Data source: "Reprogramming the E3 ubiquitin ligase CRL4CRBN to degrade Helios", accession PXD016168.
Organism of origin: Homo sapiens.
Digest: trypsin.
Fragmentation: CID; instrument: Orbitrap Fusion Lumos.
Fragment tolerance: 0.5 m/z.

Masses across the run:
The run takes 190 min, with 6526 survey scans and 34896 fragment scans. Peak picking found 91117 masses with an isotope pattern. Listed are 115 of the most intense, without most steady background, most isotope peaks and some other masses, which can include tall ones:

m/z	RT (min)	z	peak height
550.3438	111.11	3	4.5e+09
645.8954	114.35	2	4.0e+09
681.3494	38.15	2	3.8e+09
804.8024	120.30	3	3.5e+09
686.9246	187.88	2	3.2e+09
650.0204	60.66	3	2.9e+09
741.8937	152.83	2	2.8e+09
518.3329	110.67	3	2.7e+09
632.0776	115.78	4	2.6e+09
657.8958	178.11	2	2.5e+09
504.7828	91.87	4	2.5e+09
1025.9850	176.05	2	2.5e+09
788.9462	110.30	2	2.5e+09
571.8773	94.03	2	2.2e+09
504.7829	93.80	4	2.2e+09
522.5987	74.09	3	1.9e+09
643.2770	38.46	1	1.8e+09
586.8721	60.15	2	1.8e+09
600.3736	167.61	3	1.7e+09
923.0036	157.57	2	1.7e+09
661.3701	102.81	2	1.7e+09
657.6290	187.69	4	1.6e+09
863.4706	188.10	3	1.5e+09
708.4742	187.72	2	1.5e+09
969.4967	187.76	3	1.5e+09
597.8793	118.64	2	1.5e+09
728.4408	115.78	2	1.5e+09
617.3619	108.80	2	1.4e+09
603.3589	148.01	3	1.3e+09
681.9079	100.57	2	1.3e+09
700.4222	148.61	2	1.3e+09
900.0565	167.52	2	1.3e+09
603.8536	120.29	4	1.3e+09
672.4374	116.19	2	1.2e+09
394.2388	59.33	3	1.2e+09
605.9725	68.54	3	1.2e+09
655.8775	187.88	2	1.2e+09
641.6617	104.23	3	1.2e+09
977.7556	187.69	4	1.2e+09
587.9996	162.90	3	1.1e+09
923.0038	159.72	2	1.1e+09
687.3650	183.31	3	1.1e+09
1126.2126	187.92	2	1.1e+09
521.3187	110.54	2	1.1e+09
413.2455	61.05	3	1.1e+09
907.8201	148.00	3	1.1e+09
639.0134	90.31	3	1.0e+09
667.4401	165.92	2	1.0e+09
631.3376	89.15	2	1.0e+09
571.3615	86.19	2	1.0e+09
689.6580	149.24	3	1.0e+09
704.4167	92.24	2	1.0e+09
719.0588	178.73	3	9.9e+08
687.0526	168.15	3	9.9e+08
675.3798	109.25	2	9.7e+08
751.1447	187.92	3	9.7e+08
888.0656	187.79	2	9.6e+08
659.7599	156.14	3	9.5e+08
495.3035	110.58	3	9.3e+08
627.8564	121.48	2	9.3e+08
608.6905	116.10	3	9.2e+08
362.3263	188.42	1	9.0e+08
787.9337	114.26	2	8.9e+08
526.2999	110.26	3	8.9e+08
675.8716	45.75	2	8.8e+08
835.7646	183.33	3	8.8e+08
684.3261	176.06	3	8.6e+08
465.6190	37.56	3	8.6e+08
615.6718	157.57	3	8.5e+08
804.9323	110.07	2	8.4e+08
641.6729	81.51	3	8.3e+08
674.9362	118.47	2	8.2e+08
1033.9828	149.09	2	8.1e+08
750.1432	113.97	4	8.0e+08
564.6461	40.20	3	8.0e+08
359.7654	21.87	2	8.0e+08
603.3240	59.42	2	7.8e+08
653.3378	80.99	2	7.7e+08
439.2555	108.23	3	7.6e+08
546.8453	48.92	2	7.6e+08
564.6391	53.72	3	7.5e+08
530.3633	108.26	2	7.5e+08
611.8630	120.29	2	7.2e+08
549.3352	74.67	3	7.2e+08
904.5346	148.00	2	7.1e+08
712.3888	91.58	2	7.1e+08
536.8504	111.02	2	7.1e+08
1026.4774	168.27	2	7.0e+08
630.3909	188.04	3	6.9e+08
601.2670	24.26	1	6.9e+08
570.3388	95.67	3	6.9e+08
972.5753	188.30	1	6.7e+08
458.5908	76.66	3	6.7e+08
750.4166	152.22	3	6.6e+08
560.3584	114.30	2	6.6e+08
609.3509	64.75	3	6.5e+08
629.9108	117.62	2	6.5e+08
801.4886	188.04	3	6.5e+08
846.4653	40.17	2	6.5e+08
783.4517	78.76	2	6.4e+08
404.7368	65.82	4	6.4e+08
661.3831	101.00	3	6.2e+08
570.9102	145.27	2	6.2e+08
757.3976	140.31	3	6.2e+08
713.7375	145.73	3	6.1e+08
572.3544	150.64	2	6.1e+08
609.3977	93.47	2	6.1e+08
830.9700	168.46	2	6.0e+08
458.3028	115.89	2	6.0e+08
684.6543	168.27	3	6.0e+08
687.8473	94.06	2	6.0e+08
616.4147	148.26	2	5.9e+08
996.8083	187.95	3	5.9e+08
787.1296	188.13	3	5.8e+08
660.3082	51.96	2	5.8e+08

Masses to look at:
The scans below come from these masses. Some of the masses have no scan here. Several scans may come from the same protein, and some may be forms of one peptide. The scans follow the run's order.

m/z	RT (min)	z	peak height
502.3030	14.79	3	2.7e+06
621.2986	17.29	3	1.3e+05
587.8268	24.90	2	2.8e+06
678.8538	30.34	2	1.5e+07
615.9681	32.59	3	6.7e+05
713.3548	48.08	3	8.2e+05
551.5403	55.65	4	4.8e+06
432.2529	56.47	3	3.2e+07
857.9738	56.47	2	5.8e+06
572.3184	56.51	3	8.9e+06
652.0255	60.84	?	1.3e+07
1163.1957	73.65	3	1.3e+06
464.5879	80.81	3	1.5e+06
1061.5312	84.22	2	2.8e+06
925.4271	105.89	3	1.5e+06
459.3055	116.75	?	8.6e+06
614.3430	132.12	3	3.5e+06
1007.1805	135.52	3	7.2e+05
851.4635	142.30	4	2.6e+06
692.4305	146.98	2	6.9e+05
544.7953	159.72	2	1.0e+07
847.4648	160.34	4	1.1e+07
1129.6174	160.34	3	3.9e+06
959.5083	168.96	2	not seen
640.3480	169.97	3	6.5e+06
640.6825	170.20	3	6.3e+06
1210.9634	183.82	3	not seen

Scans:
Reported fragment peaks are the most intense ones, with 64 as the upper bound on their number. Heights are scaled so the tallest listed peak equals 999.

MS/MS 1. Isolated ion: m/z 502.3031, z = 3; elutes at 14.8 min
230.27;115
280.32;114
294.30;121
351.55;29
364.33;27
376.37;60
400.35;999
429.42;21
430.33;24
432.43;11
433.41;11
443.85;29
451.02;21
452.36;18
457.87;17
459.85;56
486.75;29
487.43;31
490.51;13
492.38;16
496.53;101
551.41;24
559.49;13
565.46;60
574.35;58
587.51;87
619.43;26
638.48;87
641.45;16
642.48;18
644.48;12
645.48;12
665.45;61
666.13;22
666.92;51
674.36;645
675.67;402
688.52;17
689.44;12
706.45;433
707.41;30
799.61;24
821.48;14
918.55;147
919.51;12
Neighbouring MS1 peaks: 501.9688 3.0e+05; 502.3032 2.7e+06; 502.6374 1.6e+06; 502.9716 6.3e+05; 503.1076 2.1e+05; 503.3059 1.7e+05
Match: (tmt)-K(tmt)PDSNEK(tmt), probability 99%
From: Biorientation of chromosomes in cell division protein 1-like 1 (BOD1L1, Q8NFC6)
Assignments:
ion	m/z
b1^2	294.30
y1	376.37
b3^2	400.35
b4^2	443.85
y6^2	459.85
y2-18	487.43
parent-18^3	496.53
b6^2	565.46
b1	587.51
y3	619.43
y4	706.45
y4 iso1	707.41
b3	799.61
y5	821.48
y6	918.55
y6 iso1	919.51

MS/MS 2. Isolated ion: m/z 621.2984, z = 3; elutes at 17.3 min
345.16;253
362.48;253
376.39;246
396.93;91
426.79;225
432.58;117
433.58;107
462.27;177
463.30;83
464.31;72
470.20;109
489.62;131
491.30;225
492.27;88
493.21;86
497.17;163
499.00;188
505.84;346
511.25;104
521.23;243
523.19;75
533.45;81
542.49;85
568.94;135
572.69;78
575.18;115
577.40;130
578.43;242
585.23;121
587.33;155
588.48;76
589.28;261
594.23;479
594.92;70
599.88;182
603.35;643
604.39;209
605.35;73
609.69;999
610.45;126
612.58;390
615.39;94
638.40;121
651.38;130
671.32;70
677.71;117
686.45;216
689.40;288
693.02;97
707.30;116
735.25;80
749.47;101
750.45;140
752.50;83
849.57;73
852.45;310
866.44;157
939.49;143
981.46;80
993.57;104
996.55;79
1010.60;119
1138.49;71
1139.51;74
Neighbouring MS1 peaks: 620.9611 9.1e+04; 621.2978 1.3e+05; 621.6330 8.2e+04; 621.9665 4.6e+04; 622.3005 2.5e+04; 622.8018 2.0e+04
Match: (tmt)-GSM(ox)PAYSGNNM(ox)DK(tmt), probability 99%
From: Plasma membrane ascorbate-dependent reductase CYBRD1 (CYBRD1, Q53TN4)
Assignments:
ion	m/z
y1	376.39
b6^2	426.79
y6^2	462.27
b7^2	470.20
y2	491.30
y2 iso1	492.27
b8^2	499.00
y7^2	505.84
b3	521.23
y8^2	587.33
b10^2	612.58
parent-18^3	615.39
y3	638.40
b11^2	686.45
b5	689.40
y4	752.50
y5-17	849.57
b6	852.45
y5	866.44
b7	939.49
b8	996.55
y7	1010.60

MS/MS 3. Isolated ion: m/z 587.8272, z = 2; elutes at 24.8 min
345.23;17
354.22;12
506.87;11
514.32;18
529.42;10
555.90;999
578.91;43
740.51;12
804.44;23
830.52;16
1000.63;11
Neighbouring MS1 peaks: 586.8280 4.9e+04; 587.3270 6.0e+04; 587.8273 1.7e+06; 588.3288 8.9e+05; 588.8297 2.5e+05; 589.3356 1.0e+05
Match: (tmt)-DALM(ox)QPVR, probability 75%; alternatively (tmt)-DSLMQPVR, probability 10%
The evidence is split between these peptides.
From: Vacuolar protein sorting-associated protein 4B (VPS4B, O75351), if the peptide is right
Assignments for the leading candidate:
ion	m/z
b1	345.23
b3	529.42
parent-18^2	578.91
b5	804.44
b7	1000.63

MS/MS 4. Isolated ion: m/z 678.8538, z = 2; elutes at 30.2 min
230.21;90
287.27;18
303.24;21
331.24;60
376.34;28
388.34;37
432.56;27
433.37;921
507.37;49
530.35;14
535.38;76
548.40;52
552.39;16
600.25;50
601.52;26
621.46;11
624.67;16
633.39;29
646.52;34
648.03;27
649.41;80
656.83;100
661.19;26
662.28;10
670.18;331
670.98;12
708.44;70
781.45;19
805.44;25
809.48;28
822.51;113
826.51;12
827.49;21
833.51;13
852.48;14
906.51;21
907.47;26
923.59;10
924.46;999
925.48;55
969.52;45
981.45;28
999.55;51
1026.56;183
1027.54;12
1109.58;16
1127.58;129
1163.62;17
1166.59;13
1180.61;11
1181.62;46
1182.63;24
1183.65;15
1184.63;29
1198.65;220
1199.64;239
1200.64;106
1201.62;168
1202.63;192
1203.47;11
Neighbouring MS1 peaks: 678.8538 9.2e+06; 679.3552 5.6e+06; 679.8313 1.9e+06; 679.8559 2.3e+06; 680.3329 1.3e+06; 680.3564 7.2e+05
Match: (tmt)-TGFNC(cam)DGK(tmt), probability 99%
From: T-cell-specific surface glycoprotein CD28 (CD28, P10747)
Assignments:
ion	m/z
a1	303.24
b1	331.24
y1	376.34
b2	388.34
y2	433.37
a3	507.37
b3	535.38
y3	548.40
b4	649.41
parent-18^2	670.18
y4	708.44
y5-17	805.44
b5	809.48
y5	822.51
b6-18	906.51
b6-17	907.47
b6	924.46
b6 iso1	925.48
y6	969.52
b7	981.45
y7	1026.56
y7 iso1	1027.54

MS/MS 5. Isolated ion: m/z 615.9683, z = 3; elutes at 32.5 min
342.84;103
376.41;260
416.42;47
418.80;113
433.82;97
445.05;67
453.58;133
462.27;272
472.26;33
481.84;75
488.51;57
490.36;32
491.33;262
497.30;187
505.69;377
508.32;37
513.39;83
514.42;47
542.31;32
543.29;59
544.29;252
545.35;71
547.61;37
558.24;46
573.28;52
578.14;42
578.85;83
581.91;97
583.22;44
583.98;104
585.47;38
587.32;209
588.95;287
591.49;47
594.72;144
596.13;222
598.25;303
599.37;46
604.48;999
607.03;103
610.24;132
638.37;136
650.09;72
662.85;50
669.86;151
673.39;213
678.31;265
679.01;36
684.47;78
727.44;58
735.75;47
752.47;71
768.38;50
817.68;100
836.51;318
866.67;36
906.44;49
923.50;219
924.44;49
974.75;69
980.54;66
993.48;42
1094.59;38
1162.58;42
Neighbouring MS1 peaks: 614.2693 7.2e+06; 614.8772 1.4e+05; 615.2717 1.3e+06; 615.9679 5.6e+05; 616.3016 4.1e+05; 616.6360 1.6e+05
Against scan 2, this peptide measures about 15.99 Da lighter. The peaks in common include scan 2's y1, y2, y3, y4, y7^2 and y8^2. Shifted by that mass, divided by the ion's charge: that scan's b5 to 673.39, b6 to 836.51, b6^2 to 418.80, b8 to 980.54, b10^2 to 604.48.
Match: (tmt)-GSMPAYSGNNM(ox)DK(tmt), probability 99%
From: Plasma membrane ascorbate-dependent reductase CYBRD1 (CYBRD1, Q53TN4)
Assignments:
ion	m/z
y1	376.41
b6^2	418.80
y5^2	433.82
y6^2 or b7^2	462.27
b8-18^2	481.84
y2	491.33
y7^2	505.69
y8^2	587.32
b10^2	604.48
parent-18^3	610.24
y3	638.37
b5	673.39
b11^2	678.31
y4	752.47
b6	836.51
y6 or b7	923.50
b8	980.54
y7-17	993.48
b9	1094.59

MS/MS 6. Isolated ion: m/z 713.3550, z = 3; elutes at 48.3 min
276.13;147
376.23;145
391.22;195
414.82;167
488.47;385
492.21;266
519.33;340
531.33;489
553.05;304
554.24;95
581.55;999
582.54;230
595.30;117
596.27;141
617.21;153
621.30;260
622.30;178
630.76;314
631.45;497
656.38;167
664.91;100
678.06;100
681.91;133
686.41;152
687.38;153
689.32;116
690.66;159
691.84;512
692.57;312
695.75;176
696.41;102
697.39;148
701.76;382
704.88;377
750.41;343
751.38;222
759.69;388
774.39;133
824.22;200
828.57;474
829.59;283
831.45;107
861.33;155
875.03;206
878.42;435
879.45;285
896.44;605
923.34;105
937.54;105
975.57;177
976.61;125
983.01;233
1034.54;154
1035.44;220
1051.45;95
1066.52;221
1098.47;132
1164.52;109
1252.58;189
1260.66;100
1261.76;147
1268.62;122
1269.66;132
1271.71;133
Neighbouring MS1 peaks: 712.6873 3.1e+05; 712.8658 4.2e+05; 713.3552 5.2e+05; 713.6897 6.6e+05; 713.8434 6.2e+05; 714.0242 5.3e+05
Match: (tmt)-TSTPVIM(ox)EGVQEETDTR, probability 99%
From: Biorientation of chromosomes in cell division protein 1-like 1 (BOD1L1, Q8NFC6)
Assignments:
ion	m/z
y2	276.13
y3	391.22
y4	492.21
b3	519.33
b8^2	553.05
b9^2	581.55
y5	621.30
b10^2	630.76
b5-18	697.39
y6	750.41
b12^2	759.69
b13^2	824.22
b6	828.57
b6 iso1	829.59
y15^2 or y7-17	861.33
y7	878.42
y7 iso1	879.45
b7	975.57
b7 iso1	976.61
y9	1034.54
b10	1260.66

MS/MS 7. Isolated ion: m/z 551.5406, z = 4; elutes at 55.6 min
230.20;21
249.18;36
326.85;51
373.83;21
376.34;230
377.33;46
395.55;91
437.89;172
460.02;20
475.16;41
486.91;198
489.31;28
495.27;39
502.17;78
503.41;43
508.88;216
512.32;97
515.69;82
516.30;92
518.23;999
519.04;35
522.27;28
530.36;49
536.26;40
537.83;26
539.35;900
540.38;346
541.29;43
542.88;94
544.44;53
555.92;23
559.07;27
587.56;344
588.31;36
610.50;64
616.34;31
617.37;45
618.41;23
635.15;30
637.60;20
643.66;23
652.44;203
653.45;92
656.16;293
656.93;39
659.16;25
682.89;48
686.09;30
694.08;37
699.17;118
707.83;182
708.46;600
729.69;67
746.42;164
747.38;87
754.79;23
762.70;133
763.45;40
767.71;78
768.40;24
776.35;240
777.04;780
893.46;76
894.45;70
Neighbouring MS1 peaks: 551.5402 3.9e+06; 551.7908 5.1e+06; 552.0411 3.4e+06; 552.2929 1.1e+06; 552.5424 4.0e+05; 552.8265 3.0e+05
Match: (tmt)-MQQEFHGPTEHIYK(tmt), probability 99%
From: CDK5 regulatory subunit-associated protein 2 (CDK5RAP2, Q96SN8)
Assignments:
ion	m/z
y1	376.34
y1 iso1	377.33
y4^2	395.55
y9^3	437.89
y10^3	486.91
b2	489.31
b6^2	515.69
b11^3	518.23
y2	539.35
y2 iso1	540.38
b7^2	544.44
y7^2	559.07
y8^2	587.56
b3	617.37
b3 iso1	618.41
y3	652.44
y3 iso1	653.45
y9^2	656.16
b10^2	707.83
b4	746.42
b4 iso1	747.38
b11^2	776.35
b5	893.46

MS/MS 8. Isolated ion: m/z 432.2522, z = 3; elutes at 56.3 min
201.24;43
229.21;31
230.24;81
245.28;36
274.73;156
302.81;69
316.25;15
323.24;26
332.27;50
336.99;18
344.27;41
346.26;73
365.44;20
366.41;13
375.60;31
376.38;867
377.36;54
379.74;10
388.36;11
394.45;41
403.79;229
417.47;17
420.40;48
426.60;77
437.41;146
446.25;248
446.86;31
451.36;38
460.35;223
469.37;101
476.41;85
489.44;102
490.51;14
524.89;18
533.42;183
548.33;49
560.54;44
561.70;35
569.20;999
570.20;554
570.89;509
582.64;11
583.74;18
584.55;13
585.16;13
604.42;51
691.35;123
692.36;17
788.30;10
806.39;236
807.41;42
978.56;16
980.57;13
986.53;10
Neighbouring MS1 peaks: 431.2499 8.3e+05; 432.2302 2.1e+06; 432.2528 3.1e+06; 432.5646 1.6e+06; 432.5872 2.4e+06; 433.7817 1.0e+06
Match: (tmt)-FEQGDIK(tmt), probability 90%
From: E3 ubiquitin-protein ligase RNF216 (RNF216, Q9NWF9)
Assignments:
ion	m/z
y2^2	245.28
y3^2	302.81
b4^2	346.26
y1	376.38
b5^2	403.79
y2	489.44
y2 iso1	490.51
y3	604.42
b4	691.35
b4 iso1	692.36
b5	806.39
b5 iso1	807.41

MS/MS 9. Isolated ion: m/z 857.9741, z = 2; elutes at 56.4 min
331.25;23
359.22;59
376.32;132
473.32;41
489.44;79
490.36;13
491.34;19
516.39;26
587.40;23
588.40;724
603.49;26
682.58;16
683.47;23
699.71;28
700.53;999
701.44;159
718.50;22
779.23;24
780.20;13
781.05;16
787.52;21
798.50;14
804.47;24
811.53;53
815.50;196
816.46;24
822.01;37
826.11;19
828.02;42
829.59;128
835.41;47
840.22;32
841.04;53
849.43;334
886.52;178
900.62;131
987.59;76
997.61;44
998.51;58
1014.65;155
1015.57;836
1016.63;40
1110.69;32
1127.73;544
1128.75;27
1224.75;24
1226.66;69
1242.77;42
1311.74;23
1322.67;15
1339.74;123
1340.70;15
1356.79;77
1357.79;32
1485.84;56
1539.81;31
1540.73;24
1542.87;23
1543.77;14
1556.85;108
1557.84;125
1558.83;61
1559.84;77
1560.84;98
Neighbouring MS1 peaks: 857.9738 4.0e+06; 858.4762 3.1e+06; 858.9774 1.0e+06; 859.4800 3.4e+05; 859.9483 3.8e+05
Match: (tmt)-ENDLNAEPNLK(tmt), probability 99%
From: Biorientation of chromosomes in cell division protein 1-like 1 (BOD1L1, Q8NFC6)
Assignments:
ion	m/z
a1	331.25
b1	359.22
y1	376.32
b2	473.32
y2	489.44
y2 iso1	490.36
b3	588.40
y3	603.49
y4-18	682.58
y4	700.53
b4	701.44
a5	787.52
b5-17	798.50
y5-18	811.53
b5	815.50
b5 iso1	816.46
y5	829.59
parent-18^2	849.43
b6	886.52
y6	900.62
a7	987.59
b7-17	998.51
y7	1014.65
b7	1015.57
b7 iso1	1016.63
y8-17	1110.69
y8	1127.73
y8 iso1	1128.75
y9-18	1224.75
b9	1226.66
y9	1242.77
a10	1311.74
b10-17	1322.67
b10	1339.74
b10 iso1	1340.70
y10	1356.79
y10 iso1	1357.79

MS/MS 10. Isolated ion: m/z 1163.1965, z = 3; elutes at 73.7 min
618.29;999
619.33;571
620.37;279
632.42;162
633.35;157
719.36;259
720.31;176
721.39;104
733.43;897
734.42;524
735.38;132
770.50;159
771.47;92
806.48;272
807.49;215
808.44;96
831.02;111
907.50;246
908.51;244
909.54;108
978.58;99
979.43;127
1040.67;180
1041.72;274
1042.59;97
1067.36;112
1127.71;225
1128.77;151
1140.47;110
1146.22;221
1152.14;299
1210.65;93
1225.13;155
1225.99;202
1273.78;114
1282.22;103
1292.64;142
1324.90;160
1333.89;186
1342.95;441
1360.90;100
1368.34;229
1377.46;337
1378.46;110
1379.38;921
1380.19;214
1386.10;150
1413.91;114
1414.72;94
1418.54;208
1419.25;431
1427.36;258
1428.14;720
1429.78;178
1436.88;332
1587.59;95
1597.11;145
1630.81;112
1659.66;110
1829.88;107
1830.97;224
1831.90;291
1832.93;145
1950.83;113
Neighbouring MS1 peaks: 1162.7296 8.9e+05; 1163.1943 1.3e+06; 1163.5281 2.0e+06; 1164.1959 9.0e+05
Match: (tmt)-SVSETPPLSGNDTDSLSC(cam)DSGSSATSTPC(cam)VSR, probability 90%
From: CDK5 regulatory subunit-associated protein 2 (CDK5RAP2, Q96SN8)
Assignments:
ion	m/z
y5	618.29
b4	632.42
y6	719.36
b5	733.43
b5 iso1	734.42
y7	806.48
y8	907.50
y9	978.58
b8	1040.67
b9	1127.71
b9 iso1	1128.77
b24-18^2	1282.22
y28^2	1428.14
b16	1829.88

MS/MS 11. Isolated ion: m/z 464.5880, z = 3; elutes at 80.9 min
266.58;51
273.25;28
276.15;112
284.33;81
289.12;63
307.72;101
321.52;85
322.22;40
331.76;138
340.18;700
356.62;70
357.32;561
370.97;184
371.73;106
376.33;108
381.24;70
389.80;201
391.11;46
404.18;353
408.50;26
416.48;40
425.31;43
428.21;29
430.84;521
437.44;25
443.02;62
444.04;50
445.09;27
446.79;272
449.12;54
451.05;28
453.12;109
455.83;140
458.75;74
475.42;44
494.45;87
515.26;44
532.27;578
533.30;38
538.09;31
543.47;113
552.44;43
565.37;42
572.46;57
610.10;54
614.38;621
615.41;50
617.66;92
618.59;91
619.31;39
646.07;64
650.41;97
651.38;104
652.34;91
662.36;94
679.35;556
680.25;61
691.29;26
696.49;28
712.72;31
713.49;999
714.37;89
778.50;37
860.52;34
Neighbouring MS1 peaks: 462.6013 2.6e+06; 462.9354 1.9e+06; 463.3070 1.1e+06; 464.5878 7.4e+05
Match: (tmt)-EIAAVFQDNR, probability 99%
From: Large ribosomal subunit protein uL10m (MRPL10, Q7Z7H8)
Assignments:
ion	m/z
y2	289.12
y5^2	340.18
b5^2	357.32
y6^2	389.80
y3	404.18
y7^2	425.31
b6^2	430.84
y4	532.27
y4 iso1	533.30
b8-18^2 or b3	543.47
b4	614.38
b4 iso1	615.41
y5-17	662.36
y5	679.35
y5 iso1	680.25
b5	713.49
b5 iso1	714.37
y6	778.50
b6	860.52

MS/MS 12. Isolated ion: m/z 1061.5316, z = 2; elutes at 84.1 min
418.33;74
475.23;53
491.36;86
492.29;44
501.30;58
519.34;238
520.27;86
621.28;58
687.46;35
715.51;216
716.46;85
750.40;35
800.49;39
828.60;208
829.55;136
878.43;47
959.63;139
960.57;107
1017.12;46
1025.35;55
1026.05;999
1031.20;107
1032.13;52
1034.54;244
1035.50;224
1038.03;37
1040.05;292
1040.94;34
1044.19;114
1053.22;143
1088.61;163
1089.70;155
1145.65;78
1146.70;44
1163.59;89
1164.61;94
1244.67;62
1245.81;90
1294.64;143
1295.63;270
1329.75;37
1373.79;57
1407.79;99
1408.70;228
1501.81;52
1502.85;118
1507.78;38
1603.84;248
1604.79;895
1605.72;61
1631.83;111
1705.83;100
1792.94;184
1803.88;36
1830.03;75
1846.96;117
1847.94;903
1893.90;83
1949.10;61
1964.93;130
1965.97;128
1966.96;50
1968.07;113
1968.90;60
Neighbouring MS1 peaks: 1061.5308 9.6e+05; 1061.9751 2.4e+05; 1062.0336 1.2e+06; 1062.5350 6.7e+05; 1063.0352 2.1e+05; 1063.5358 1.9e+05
Compared with scan 6, the neutral mass is about 15.99 Da lighter. The peaks in common include scan 6's b3, b6, y4, y5, y6, y7 and y9. Moved by the same mass: scan 6's b7 to 959.63, b10 to 1244.67.
Match: (tmt)-TSTPVIMEGVQEETDTR, probability 99%
From: Biorientation of chromosomes in cell division protein 1-like 1 (BOD1L1, Q8NFC6)
Assignments:
ion	m/z
b2	418.33
y4-17	475.23
a3	491.36
y4	492.29
b3-18	501.30
b3	519.34
b3 iso1	520.27
y5	621.28
a5	687.46
b5	715.51
b5 iso1	716.46
y6	750.40
a6	800.49
b6	828.60
b6 iso1	829.55
y7	878.43
b7	959.63
b7 iso1	960.57
y9	1034.54
b8	1088.61
y10	1163.59
b10	1244.67
y11	1294.64
y12	1407.79
b12	1501.81
y14	1603.84
b15-17	1830.03
b15	1846.96

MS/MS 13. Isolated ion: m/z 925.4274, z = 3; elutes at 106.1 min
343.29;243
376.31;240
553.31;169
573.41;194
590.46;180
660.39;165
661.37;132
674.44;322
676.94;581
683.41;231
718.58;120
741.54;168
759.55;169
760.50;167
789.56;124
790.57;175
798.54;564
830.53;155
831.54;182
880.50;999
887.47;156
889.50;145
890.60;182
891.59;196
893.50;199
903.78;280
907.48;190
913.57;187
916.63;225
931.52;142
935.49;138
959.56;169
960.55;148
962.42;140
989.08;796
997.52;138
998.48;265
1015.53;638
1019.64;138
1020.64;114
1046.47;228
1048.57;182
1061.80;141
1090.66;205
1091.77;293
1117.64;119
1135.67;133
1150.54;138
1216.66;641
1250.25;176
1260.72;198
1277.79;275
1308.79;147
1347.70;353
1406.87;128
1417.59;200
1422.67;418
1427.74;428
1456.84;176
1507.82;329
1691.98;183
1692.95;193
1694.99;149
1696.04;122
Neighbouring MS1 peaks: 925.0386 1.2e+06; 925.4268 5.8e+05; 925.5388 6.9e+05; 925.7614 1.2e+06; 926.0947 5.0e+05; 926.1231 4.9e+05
Match: (tmt)-LPQDDDRPADEYDQPWEWNR, probability 99%
From: SH2 domain-containing adapter protein B (SHB, Q15464)
Assignments:
ion	m/z
b1	343.29
b10^2	676.94
b4	683.41
b11^2	741.54
b5	798.54
b13^2	880.50
y6	887.47
b6	913.57
y14^2	931.52
b14-18^2	935.49
y15^2	989.08
y7-18	997.52
y7-17	998.48
y7	1015.53
y16^2	1046.47
b17^2	1150.54
y19^2	1216.66
y10	1422.67

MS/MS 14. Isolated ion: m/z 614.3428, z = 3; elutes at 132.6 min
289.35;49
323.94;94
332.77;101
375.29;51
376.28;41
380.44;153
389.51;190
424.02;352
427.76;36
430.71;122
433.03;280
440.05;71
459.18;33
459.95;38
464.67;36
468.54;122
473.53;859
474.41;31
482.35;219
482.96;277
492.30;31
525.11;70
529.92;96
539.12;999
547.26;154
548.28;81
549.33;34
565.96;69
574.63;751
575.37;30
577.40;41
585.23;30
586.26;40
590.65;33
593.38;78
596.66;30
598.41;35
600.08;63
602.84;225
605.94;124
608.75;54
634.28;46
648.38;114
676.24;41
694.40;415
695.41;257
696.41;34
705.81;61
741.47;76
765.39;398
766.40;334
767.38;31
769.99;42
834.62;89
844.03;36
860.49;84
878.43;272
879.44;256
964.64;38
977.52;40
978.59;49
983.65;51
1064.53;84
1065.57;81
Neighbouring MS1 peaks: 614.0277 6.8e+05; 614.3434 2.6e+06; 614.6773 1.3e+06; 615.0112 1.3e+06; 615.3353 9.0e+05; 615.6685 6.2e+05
Match: (tmt)-PLHSLSVLAFDQER, probability 99%
From: Coiled-coil and C2 domain-containing protein 1A (CC2D1A, Q6P1N0)
Assignments:
ion	m/z
b4^2	332.77
b5^2	389.51
y7-18^2	430.71
b6^2	433.03
b7-18^2	473.53
b7^2	482.35
b8-18^2	529.92
b8^2	539.12
y4	547.26
b9^2	574.63
b3	577.40
b10^2	648.38
y5-18	676.24
y5	694.40
y6	765.39
y7-18	860.49
y7	878.43
y8	977.52
y9	1064.53

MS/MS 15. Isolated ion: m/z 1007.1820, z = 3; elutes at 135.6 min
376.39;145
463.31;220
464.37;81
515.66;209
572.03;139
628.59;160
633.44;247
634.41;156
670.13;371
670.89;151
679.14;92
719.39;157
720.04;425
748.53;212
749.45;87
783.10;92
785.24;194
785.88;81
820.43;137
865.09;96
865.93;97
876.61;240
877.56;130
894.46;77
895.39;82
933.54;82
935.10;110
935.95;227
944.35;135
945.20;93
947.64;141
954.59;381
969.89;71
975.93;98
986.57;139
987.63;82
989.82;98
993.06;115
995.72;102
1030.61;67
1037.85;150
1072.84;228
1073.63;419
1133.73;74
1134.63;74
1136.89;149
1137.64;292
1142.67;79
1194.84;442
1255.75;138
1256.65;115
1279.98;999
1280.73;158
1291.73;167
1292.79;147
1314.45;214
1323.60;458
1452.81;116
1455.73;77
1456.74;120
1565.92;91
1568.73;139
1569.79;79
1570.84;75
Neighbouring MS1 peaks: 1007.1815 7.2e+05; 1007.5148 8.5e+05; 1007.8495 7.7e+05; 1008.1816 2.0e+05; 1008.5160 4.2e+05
Match: (tmt)-HSQC(cam)SEAIITVLC(cam)GTEGAQDGLSK(tmt), probability 99%
From: CDK5 regulatory subunit-associated protein 2 (CDK5RAP2, Q96SN8)
Assignments:
ion	m/z
y1	376.39
y2	463.31
y2 iso1	464.37
b8^2	572.03
b9^2	628.59
y4	633.44
b10^2	679.14
y5	748.53
y5 iso1	749.45
y13^2	783.10
b12^2	785.24
b13^2	865.09
y6	876.61
y6 iso1	877.56
b15-18^2	935.10
b15^2	944.35
y7	947.64
y8-18	986.57
y8-18 iso1	987.63
b18^2	1072.84
y9	1133.73
b19^2	1136.89
b8	1142.67
b9	1255.75
b9 iso1	1256.65
y11	1291.73
y11 iso1	1292.79
b11	1455.73
b12	1568.73
b12 iso1	1569.79

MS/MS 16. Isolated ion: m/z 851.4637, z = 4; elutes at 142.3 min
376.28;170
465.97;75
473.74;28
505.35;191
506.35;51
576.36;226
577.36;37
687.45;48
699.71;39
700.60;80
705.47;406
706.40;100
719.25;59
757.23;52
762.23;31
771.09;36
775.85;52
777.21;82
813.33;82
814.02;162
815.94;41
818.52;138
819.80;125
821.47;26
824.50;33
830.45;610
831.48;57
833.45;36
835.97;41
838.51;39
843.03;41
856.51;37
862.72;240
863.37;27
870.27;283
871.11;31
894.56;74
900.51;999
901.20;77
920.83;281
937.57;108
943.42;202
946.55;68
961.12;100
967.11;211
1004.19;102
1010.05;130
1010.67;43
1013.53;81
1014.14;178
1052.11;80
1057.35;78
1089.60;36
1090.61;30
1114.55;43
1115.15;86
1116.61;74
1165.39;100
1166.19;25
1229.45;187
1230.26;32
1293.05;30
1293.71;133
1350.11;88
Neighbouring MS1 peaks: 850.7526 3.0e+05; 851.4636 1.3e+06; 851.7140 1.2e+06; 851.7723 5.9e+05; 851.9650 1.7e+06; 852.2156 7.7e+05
Match: (tmt)-M(ox)VPK(tmt)PEEINLLTGESDTQQIEAEK(tmt), probability 98%
From: Lipid scramblase CLPTM1L (CLPTM1L, Q96KA5)
Assignments:
ion	m/z
y1	376.28
b4^2	465.97
y2	505.35
y2 iso1	506.35
y3	576.36
y3 iso1	577.36
y4-18	687.45
y4	705.47
y4 iso1	706.40
y5	818.52
b11^2	870.27
b12^2	920.83
y6	946.55
b5-17	1010.67
b14^2	1013.53
b15^2	1057.35
b16^2	1114.55
b17^2	1165.39
b18^2	1229.45
b20^2	1350.11

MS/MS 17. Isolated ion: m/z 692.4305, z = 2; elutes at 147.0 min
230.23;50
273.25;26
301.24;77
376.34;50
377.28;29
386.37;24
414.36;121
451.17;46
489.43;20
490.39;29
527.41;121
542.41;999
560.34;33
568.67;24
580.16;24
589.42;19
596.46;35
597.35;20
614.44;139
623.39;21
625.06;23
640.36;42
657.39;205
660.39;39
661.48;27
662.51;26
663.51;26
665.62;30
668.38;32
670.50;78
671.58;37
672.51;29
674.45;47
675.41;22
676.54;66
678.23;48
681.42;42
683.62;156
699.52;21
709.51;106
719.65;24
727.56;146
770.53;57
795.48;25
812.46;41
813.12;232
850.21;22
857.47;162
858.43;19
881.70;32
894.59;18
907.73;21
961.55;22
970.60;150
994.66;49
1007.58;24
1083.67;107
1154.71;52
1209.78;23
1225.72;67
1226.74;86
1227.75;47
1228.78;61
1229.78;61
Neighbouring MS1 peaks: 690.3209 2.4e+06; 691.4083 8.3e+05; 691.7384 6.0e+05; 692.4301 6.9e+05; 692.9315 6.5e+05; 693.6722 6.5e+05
Match: (tmt)-ALLSLPGITNR, probability 99%
From: CDK5 regulatory subunit-associated protein 2 (CDK5RAP2, Q96SN8)
Assignments:
ion	m/z
a1	273.25
b1	301.24
a2	386.37
b2	414.36
b3	527.41
y10^2	542.41
y5	560.34
b4-18	596.46
b4	614.44
y6-17	640.36
y6	657.39
parent-18^2	683.62
a5	699.52
b5-18	709.51
b5	727.56
y7	770.53
y8	857.47
y8 iso1	858.43
b7	881.70
y9	970.60
b8	994.66
y10	1083.67
b10	1209.78

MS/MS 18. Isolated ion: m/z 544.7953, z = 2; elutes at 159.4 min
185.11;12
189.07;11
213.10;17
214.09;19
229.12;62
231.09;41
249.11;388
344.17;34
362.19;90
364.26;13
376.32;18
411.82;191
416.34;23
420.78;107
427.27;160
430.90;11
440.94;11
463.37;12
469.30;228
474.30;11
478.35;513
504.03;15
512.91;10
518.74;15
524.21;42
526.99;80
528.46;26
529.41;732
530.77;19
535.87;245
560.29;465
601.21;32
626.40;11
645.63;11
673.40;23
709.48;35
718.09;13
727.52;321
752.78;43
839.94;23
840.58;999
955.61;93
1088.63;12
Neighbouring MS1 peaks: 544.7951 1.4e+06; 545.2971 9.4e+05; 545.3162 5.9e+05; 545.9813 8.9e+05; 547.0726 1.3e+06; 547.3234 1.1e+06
Match: (tmt)-WLPTIDD, probability 99%
From: WD repeat-containing protein 82 (WDR82, Q6UXN9)
Assignments:
ion	m/z
y2-18	231.09
y2	249.11
y3-18	344.17
y3	362.19
b1	416.34
b2	529.41
parent-18^2	535.87
y5	560.29
b3	626.40
y6	673.40
b4-18	709.48
b4	727.52
b5	840.58
b6	955.61

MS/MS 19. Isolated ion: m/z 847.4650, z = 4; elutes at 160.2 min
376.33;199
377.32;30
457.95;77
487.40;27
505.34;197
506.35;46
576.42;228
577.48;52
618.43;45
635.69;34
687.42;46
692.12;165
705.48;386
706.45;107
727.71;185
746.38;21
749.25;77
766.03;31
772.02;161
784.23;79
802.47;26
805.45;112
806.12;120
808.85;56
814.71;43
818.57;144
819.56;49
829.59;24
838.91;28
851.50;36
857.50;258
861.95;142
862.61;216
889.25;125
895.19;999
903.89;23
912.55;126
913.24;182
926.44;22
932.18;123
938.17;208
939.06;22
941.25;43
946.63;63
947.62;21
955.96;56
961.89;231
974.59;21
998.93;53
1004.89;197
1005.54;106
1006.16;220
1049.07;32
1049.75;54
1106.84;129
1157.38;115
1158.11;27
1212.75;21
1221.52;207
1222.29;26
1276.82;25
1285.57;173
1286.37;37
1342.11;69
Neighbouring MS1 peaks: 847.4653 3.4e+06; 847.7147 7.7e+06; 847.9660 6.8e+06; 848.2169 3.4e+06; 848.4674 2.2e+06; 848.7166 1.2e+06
Compared with scan 16, this peptide measures about 15.99 Da lighter. Recurring here: scan 16's y1, y2, y3, y4, y5 and y6. Shifted by that mass, divided by the ion's charge: scan 16's b4^2 to 457.95, b11^2 to 861.95, b12^2 to 912.55, b14^2 to 1005.54, b15^2 to 1049.07.
Match: (tmt)-MVPK(tmt)PEEINLLTGESDTQQIEAEK(tmt), probability 99%
From: Lipid scramblase CLPTM1L (CLPTM1L, Q96KA5)
Assignments:
ion	m/z
y1	376.33
y1 iso1	377.32
b4^2	457.95
y2-18	487.40
y2	505.34
y3	576.42
y3 iso1	577.48
y4-18	687.42
b8^2	692.12
y4	705.48
y4 iso1	706.45
b10^2	805.45
y5	818.57
y5 iso1	819.56
b11^2	861.95
b20^3	895.19
b12^2	912.55
b13-18^2	932.18
b13^2	941.25
y6	946.63
y6 iso1	947.62
b14^2	1005.54
b15^2	1049.07
b16^2	1106.84
b17^2	1157.38
b18^2	1221.52
b19^2	1285.57

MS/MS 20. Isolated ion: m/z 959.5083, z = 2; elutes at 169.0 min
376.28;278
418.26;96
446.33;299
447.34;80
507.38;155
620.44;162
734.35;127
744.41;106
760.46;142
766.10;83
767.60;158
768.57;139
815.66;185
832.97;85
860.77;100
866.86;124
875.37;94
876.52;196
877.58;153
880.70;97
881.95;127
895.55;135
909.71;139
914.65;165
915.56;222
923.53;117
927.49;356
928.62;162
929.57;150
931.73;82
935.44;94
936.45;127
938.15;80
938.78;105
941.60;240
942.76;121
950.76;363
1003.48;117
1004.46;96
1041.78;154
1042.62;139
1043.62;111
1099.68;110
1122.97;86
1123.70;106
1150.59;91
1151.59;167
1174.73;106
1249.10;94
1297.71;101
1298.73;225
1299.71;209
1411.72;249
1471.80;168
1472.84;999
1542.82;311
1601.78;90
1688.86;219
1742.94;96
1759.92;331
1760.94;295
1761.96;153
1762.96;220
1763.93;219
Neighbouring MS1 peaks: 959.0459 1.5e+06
Match: (tmt)-SEPSNMQFFLMK(tmt) at M+1, probability 75%; alternatively (tmt)-SEPSNMQ(deam)FFLMK(tmt), probability 20%
Either deamidation, or the instrument picked a heavier isotope.
From: WD repeat-containing protein 19 (WDR19, Q8NEZ3)
Assignments for the leading candidate:
ion	m/z
y1	376.28
a2	418.26
b2	446.33
b2 iso1	447.34
y2	507.38
y3	620.44
b5	744.41
y4	767.60
b6	875.37
y5	914.65
b7	1003.48
y6	1042.62
y6 iso1	1043.62
b8	1150.59
b9	1297.71
y10	1471.80

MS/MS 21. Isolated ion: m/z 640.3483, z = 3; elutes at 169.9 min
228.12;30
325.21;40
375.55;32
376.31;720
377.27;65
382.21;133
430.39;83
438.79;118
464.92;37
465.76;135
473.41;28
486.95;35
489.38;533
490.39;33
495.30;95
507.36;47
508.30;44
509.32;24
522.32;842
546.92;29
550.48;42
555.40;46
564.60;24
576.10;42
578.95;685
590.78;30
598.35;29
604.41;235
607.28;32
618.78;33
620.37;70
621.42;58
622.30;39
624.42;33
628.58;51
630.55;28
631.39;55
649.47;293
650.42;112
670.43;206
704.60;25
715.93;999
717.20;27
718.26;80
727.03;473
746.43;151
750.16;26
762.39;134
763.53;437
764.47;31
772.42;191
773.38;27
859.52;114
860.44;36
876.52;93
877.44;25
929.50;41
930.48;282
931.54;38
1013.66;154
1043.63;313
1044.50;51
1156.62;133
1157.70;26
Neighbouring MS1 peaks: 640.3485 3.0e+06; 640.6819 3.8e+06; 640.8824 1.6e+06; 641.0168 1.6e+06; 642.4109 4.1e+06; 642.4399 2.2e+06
Match: (tmt)-WC(cam)ADPALLNC(cam)LK(tmt), probability 99%
From: E3 ubiquitin-protein ligase UBR1 (UBR1, Q8IWV7)
Assignments:
ion	m/z
y3^2	325.21
y1	376.31
y1 iso1	377.27
b5^2	430.39
y5^2	438.79
b6^2	465.76
y2	489.38
y2 iso1	490.39
y6^2	495.30
b7^2	522.32
b8^2	578.95
y3-18	631.39
y3	649.47
y3 iso1	650.42
b10^2	715.93
y4-17	746.43
b4	762.39
y4	763.53
y4 iso1	764.47
b11^2	772.42
b5 or y5-17	859.52
y5	876.52
y5 iso1	877.44
b6	930.48
b6 iso1	931.54
b7	1043.63
b7 iso1	1044.50
b8	1156.62

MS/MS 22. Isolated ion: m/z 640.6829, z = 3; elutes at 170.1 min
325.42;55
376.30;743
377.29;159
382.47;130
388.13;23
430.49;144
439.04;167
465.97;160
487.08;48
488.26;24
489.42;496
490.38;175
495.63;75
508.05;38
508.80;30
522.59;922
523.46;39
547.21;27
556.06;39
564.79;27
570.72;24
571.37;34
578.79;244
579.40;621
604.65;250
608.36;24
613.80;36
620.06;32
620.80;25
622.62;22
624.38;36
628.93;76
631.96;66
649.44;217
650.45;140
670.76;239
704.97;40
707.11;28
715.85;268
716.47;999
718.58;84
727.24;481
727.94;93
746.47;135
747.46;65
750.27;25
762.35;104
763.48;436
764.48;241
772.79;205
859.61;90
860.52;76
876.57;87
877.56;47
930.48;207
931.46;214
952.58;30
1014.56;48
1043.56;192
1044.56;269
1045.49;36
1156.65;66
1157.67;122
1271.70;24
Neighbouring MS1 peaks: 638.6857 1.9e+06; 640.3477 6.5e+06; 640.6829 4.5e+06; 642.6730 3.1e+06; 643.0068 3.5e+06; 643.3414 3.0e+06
Match: (tmt)-WC(cam)ADPALLNC(cam)LK(tmt) at M+1, probability 99%
From: E3 ubiquitin-protein ligase UBR1 (UBR1, Q8IWV7)
Assignments:
ion	m/z
y3^2	325.42
y1	376.30
y1 iso1	377.29
y4^2	382.47
y5^2	439.04
b6^2	465.97
y2	489.42
y2 iso1	490.38
y6^2	495.63
b7^2	522.59
b8^2	578.79
y8^2	579.40
y3	649.44
b10^2	715.85
y4-17	746.47
y4-17 iso1	747.46
b4	762.35
y4	763.48
y4 iso1	764.48
b11^2	772.79
y5-17 or b5	859.61
y5	876.57
y5 iso1	877.56
b6	930.48
b7	1043.56
b8	1156.65
y8	1157.67

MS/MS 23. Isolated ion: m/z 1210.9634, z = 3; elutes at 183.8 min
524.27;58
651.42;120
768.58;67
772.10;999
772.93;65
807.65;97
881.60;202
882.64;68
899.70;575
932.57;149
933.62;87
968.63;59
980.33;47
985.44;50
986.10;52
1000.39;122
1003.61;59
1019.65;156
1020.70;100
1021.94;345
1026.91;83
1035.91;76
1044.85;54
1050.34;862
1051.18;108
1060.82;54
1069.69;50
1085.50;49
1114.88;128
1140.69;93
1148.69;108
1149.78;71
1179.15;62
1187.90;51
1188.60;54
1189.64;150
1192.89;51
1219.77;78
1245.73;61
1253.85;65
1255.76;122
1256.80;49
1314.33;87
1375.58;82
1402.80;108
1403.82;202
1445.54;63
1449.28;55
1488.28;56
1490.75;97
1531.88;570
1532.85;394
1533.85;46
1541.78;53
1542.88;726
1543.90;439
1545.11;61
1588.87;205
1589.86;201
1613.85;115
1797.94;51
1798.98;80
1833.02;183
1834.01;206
Match: (tmt)-ATGPVLISTADFEGPM(ox)PSAPPEAESPLASTSK(tmt) at M+1, probability 98%
From: Biorientation of chromosomes in cell division protein 1-like 1 (BOD1L1, Q8NFC6)
Assignments:
ion	m/z
y4	651.42
b6	768.58
y13^2	772.10
y14^2	807.65
b7	881.60
b7 iso1	882.64
y16^2	899.70
y7	932.57
y7 iso1	933.62
b8	968.63
y8	1019.65
y8 iso1	1020.70
y18^2	1021.94
b19^2	1044.85
y19^2	1050.34
b9	1069.69
y20^2	1114.88
b10	1140.69
y9	1148.69
y9 iso1	1149.78
y21-18^2	1179.15
y10	1219.77
y22^2	1245.73
b11	1255.76
b11 iso1	1256.80
y25^2	1375.58
b12	1402.80
y27^2	1488.28
b13	1531.88
b13 iso1	1532.85
y13	1542.88
y13 iso1	1543.90
b14	1588.87
b14 iso1	1589.86
y14	1613.85
y16	1797.94
b16	1833.02
b16 iso1	1834.01

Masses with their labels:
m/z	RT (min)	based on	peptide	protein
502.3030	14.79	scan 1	(tmt)-K(tmt)PDSNEK(tmt)	BOD1L1
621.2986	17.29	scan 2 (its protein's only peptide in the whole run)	(tmt)-GSM(ox)PAYSGNNM(ox)DK(tmt)	CYBRD1 (rests on one peptide)
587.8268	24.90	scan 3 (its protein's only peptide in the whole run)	(tmt)-DALM(ox)QPVR (uncertain)	VPS4B, if the peptide is right (rests on one peptide)
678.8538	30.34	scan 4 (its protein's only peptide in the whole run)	(tmt)-TGFNC(cam)DGK(tmt)	CD28 (rests on one peptide)
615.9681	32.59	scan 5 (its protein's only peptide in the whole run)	(tmt)-GSMPAYSGNNM(ox)DK(tmt)	CYBRD1 (rests on one peptide)
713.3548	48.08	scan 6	(tmt)-TSTPVIM(ox)EGVQEETDTR	BOD1L1
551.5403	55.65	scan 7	(tmt)-MQQEFHGPTEHIYK(tmt)	CDK5RAP2
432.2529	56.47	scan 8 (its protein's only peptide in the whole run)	(tmt)-FEQGDIK(tmt)	RNF216 (rests on one peptide)
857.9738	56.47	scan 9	(tmt)-ENDLNAEPNLK(tmt)	BOD1L1
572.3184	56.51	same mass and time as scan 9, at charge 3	(tmt)-ENDLNAEPNLK(tmt)	BOD1L1
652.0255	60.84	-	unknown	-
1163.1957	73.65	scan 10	(tmt)-SVSETPPLSGNDTDSLSC(cam)DSGSSATSTPC(cam)VSR	CDK5RAP2
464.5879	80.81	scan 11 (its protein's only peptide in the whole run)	(tmt)-EIAAVFQDNR	MRPL10 (rests on one peptide)
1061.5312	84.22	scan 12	(tmt)-TSTPVIMEGVQEETDTR	BOD1L1
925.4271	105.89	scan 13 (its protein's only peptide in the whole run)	(tmt)-LPQDDDRPADEYDQPWEWNR	SHB (rests on one peptide)
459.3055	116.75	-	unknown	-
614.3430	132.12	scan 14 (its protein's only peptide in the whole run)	(tmt)-PLHSLSVLAFDQER	CC2D1A (rests on one peptide)
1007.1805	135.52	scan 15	(tmt)-HSQC(cam)SEAIITVLC(cam)GTEGAQDGLSK(tmt)	CDK5RAP2
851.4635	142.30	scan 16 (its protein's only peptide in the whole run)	(tmt)-M(ox)VPK(tmt)PEEINLLTGESDTQQIEAEK(tmt)	CLPTM1L (rests on one peptide)
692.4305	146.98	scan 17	(tmt)-ALLSLPGITNR	CDK5RAP2
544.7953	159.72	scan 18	(tmt)-WLPTIDD	WDR82
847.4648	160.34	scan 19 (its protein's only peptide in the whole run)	(tmt)-MVPK(tmt)PEEINLLTGESDTQQIEAEK(tmt)	CLPTM1L (rests on one peptide)
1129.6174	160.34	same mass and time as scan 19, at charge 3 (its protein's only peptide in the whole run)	(tmt)-MVPK(tmt)PEEINLLTGESDTQQIEAEK(tmt)	CLPTM1L (rests on one peptide)
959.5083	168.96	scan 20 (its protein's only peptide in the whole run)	(tmt)-SEPSNMQFFLMK(tmt) at M+1 (uncertain)	WDR19 (rests on one peptide)
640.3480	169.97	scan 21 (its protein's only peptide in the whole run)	(tmt)-WC(cam)ADPALLNC(cam)LK(tmt)	UBR1 (rests on one peptide)
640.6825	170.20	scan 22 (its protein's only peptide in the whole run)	(tmt)-WC(cam)ADPALLNC(cam)LK(tmt) at M+1	UBR1 (rests on one peptide)
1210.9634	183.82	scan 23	(tmt)-ATGPVLISTADFEGPM(ox)PSAPPEAESPLASTSK(tmt) at M+1	BOD1L1

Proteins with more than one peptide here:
- Scans 1, 6, 9, 12 and 23: 4 peptides of Biorientation of chromosomes in cell division protein 1-like 1 (BOD1L1, Q8NFC6). These scans cover residues 325-331, 658-674, 1413-1423 and 2179-2210 of its 3051 residues.
- Scans 7, 10, 15 and 17: 4 peptides of CDK5 regulatory subunit-associated protein 2 (CDK5RAP2, Q96SN8). These scans cover residues 88-101, 921-931, 1136-1159 and 1680-1711 of its 1893 residues.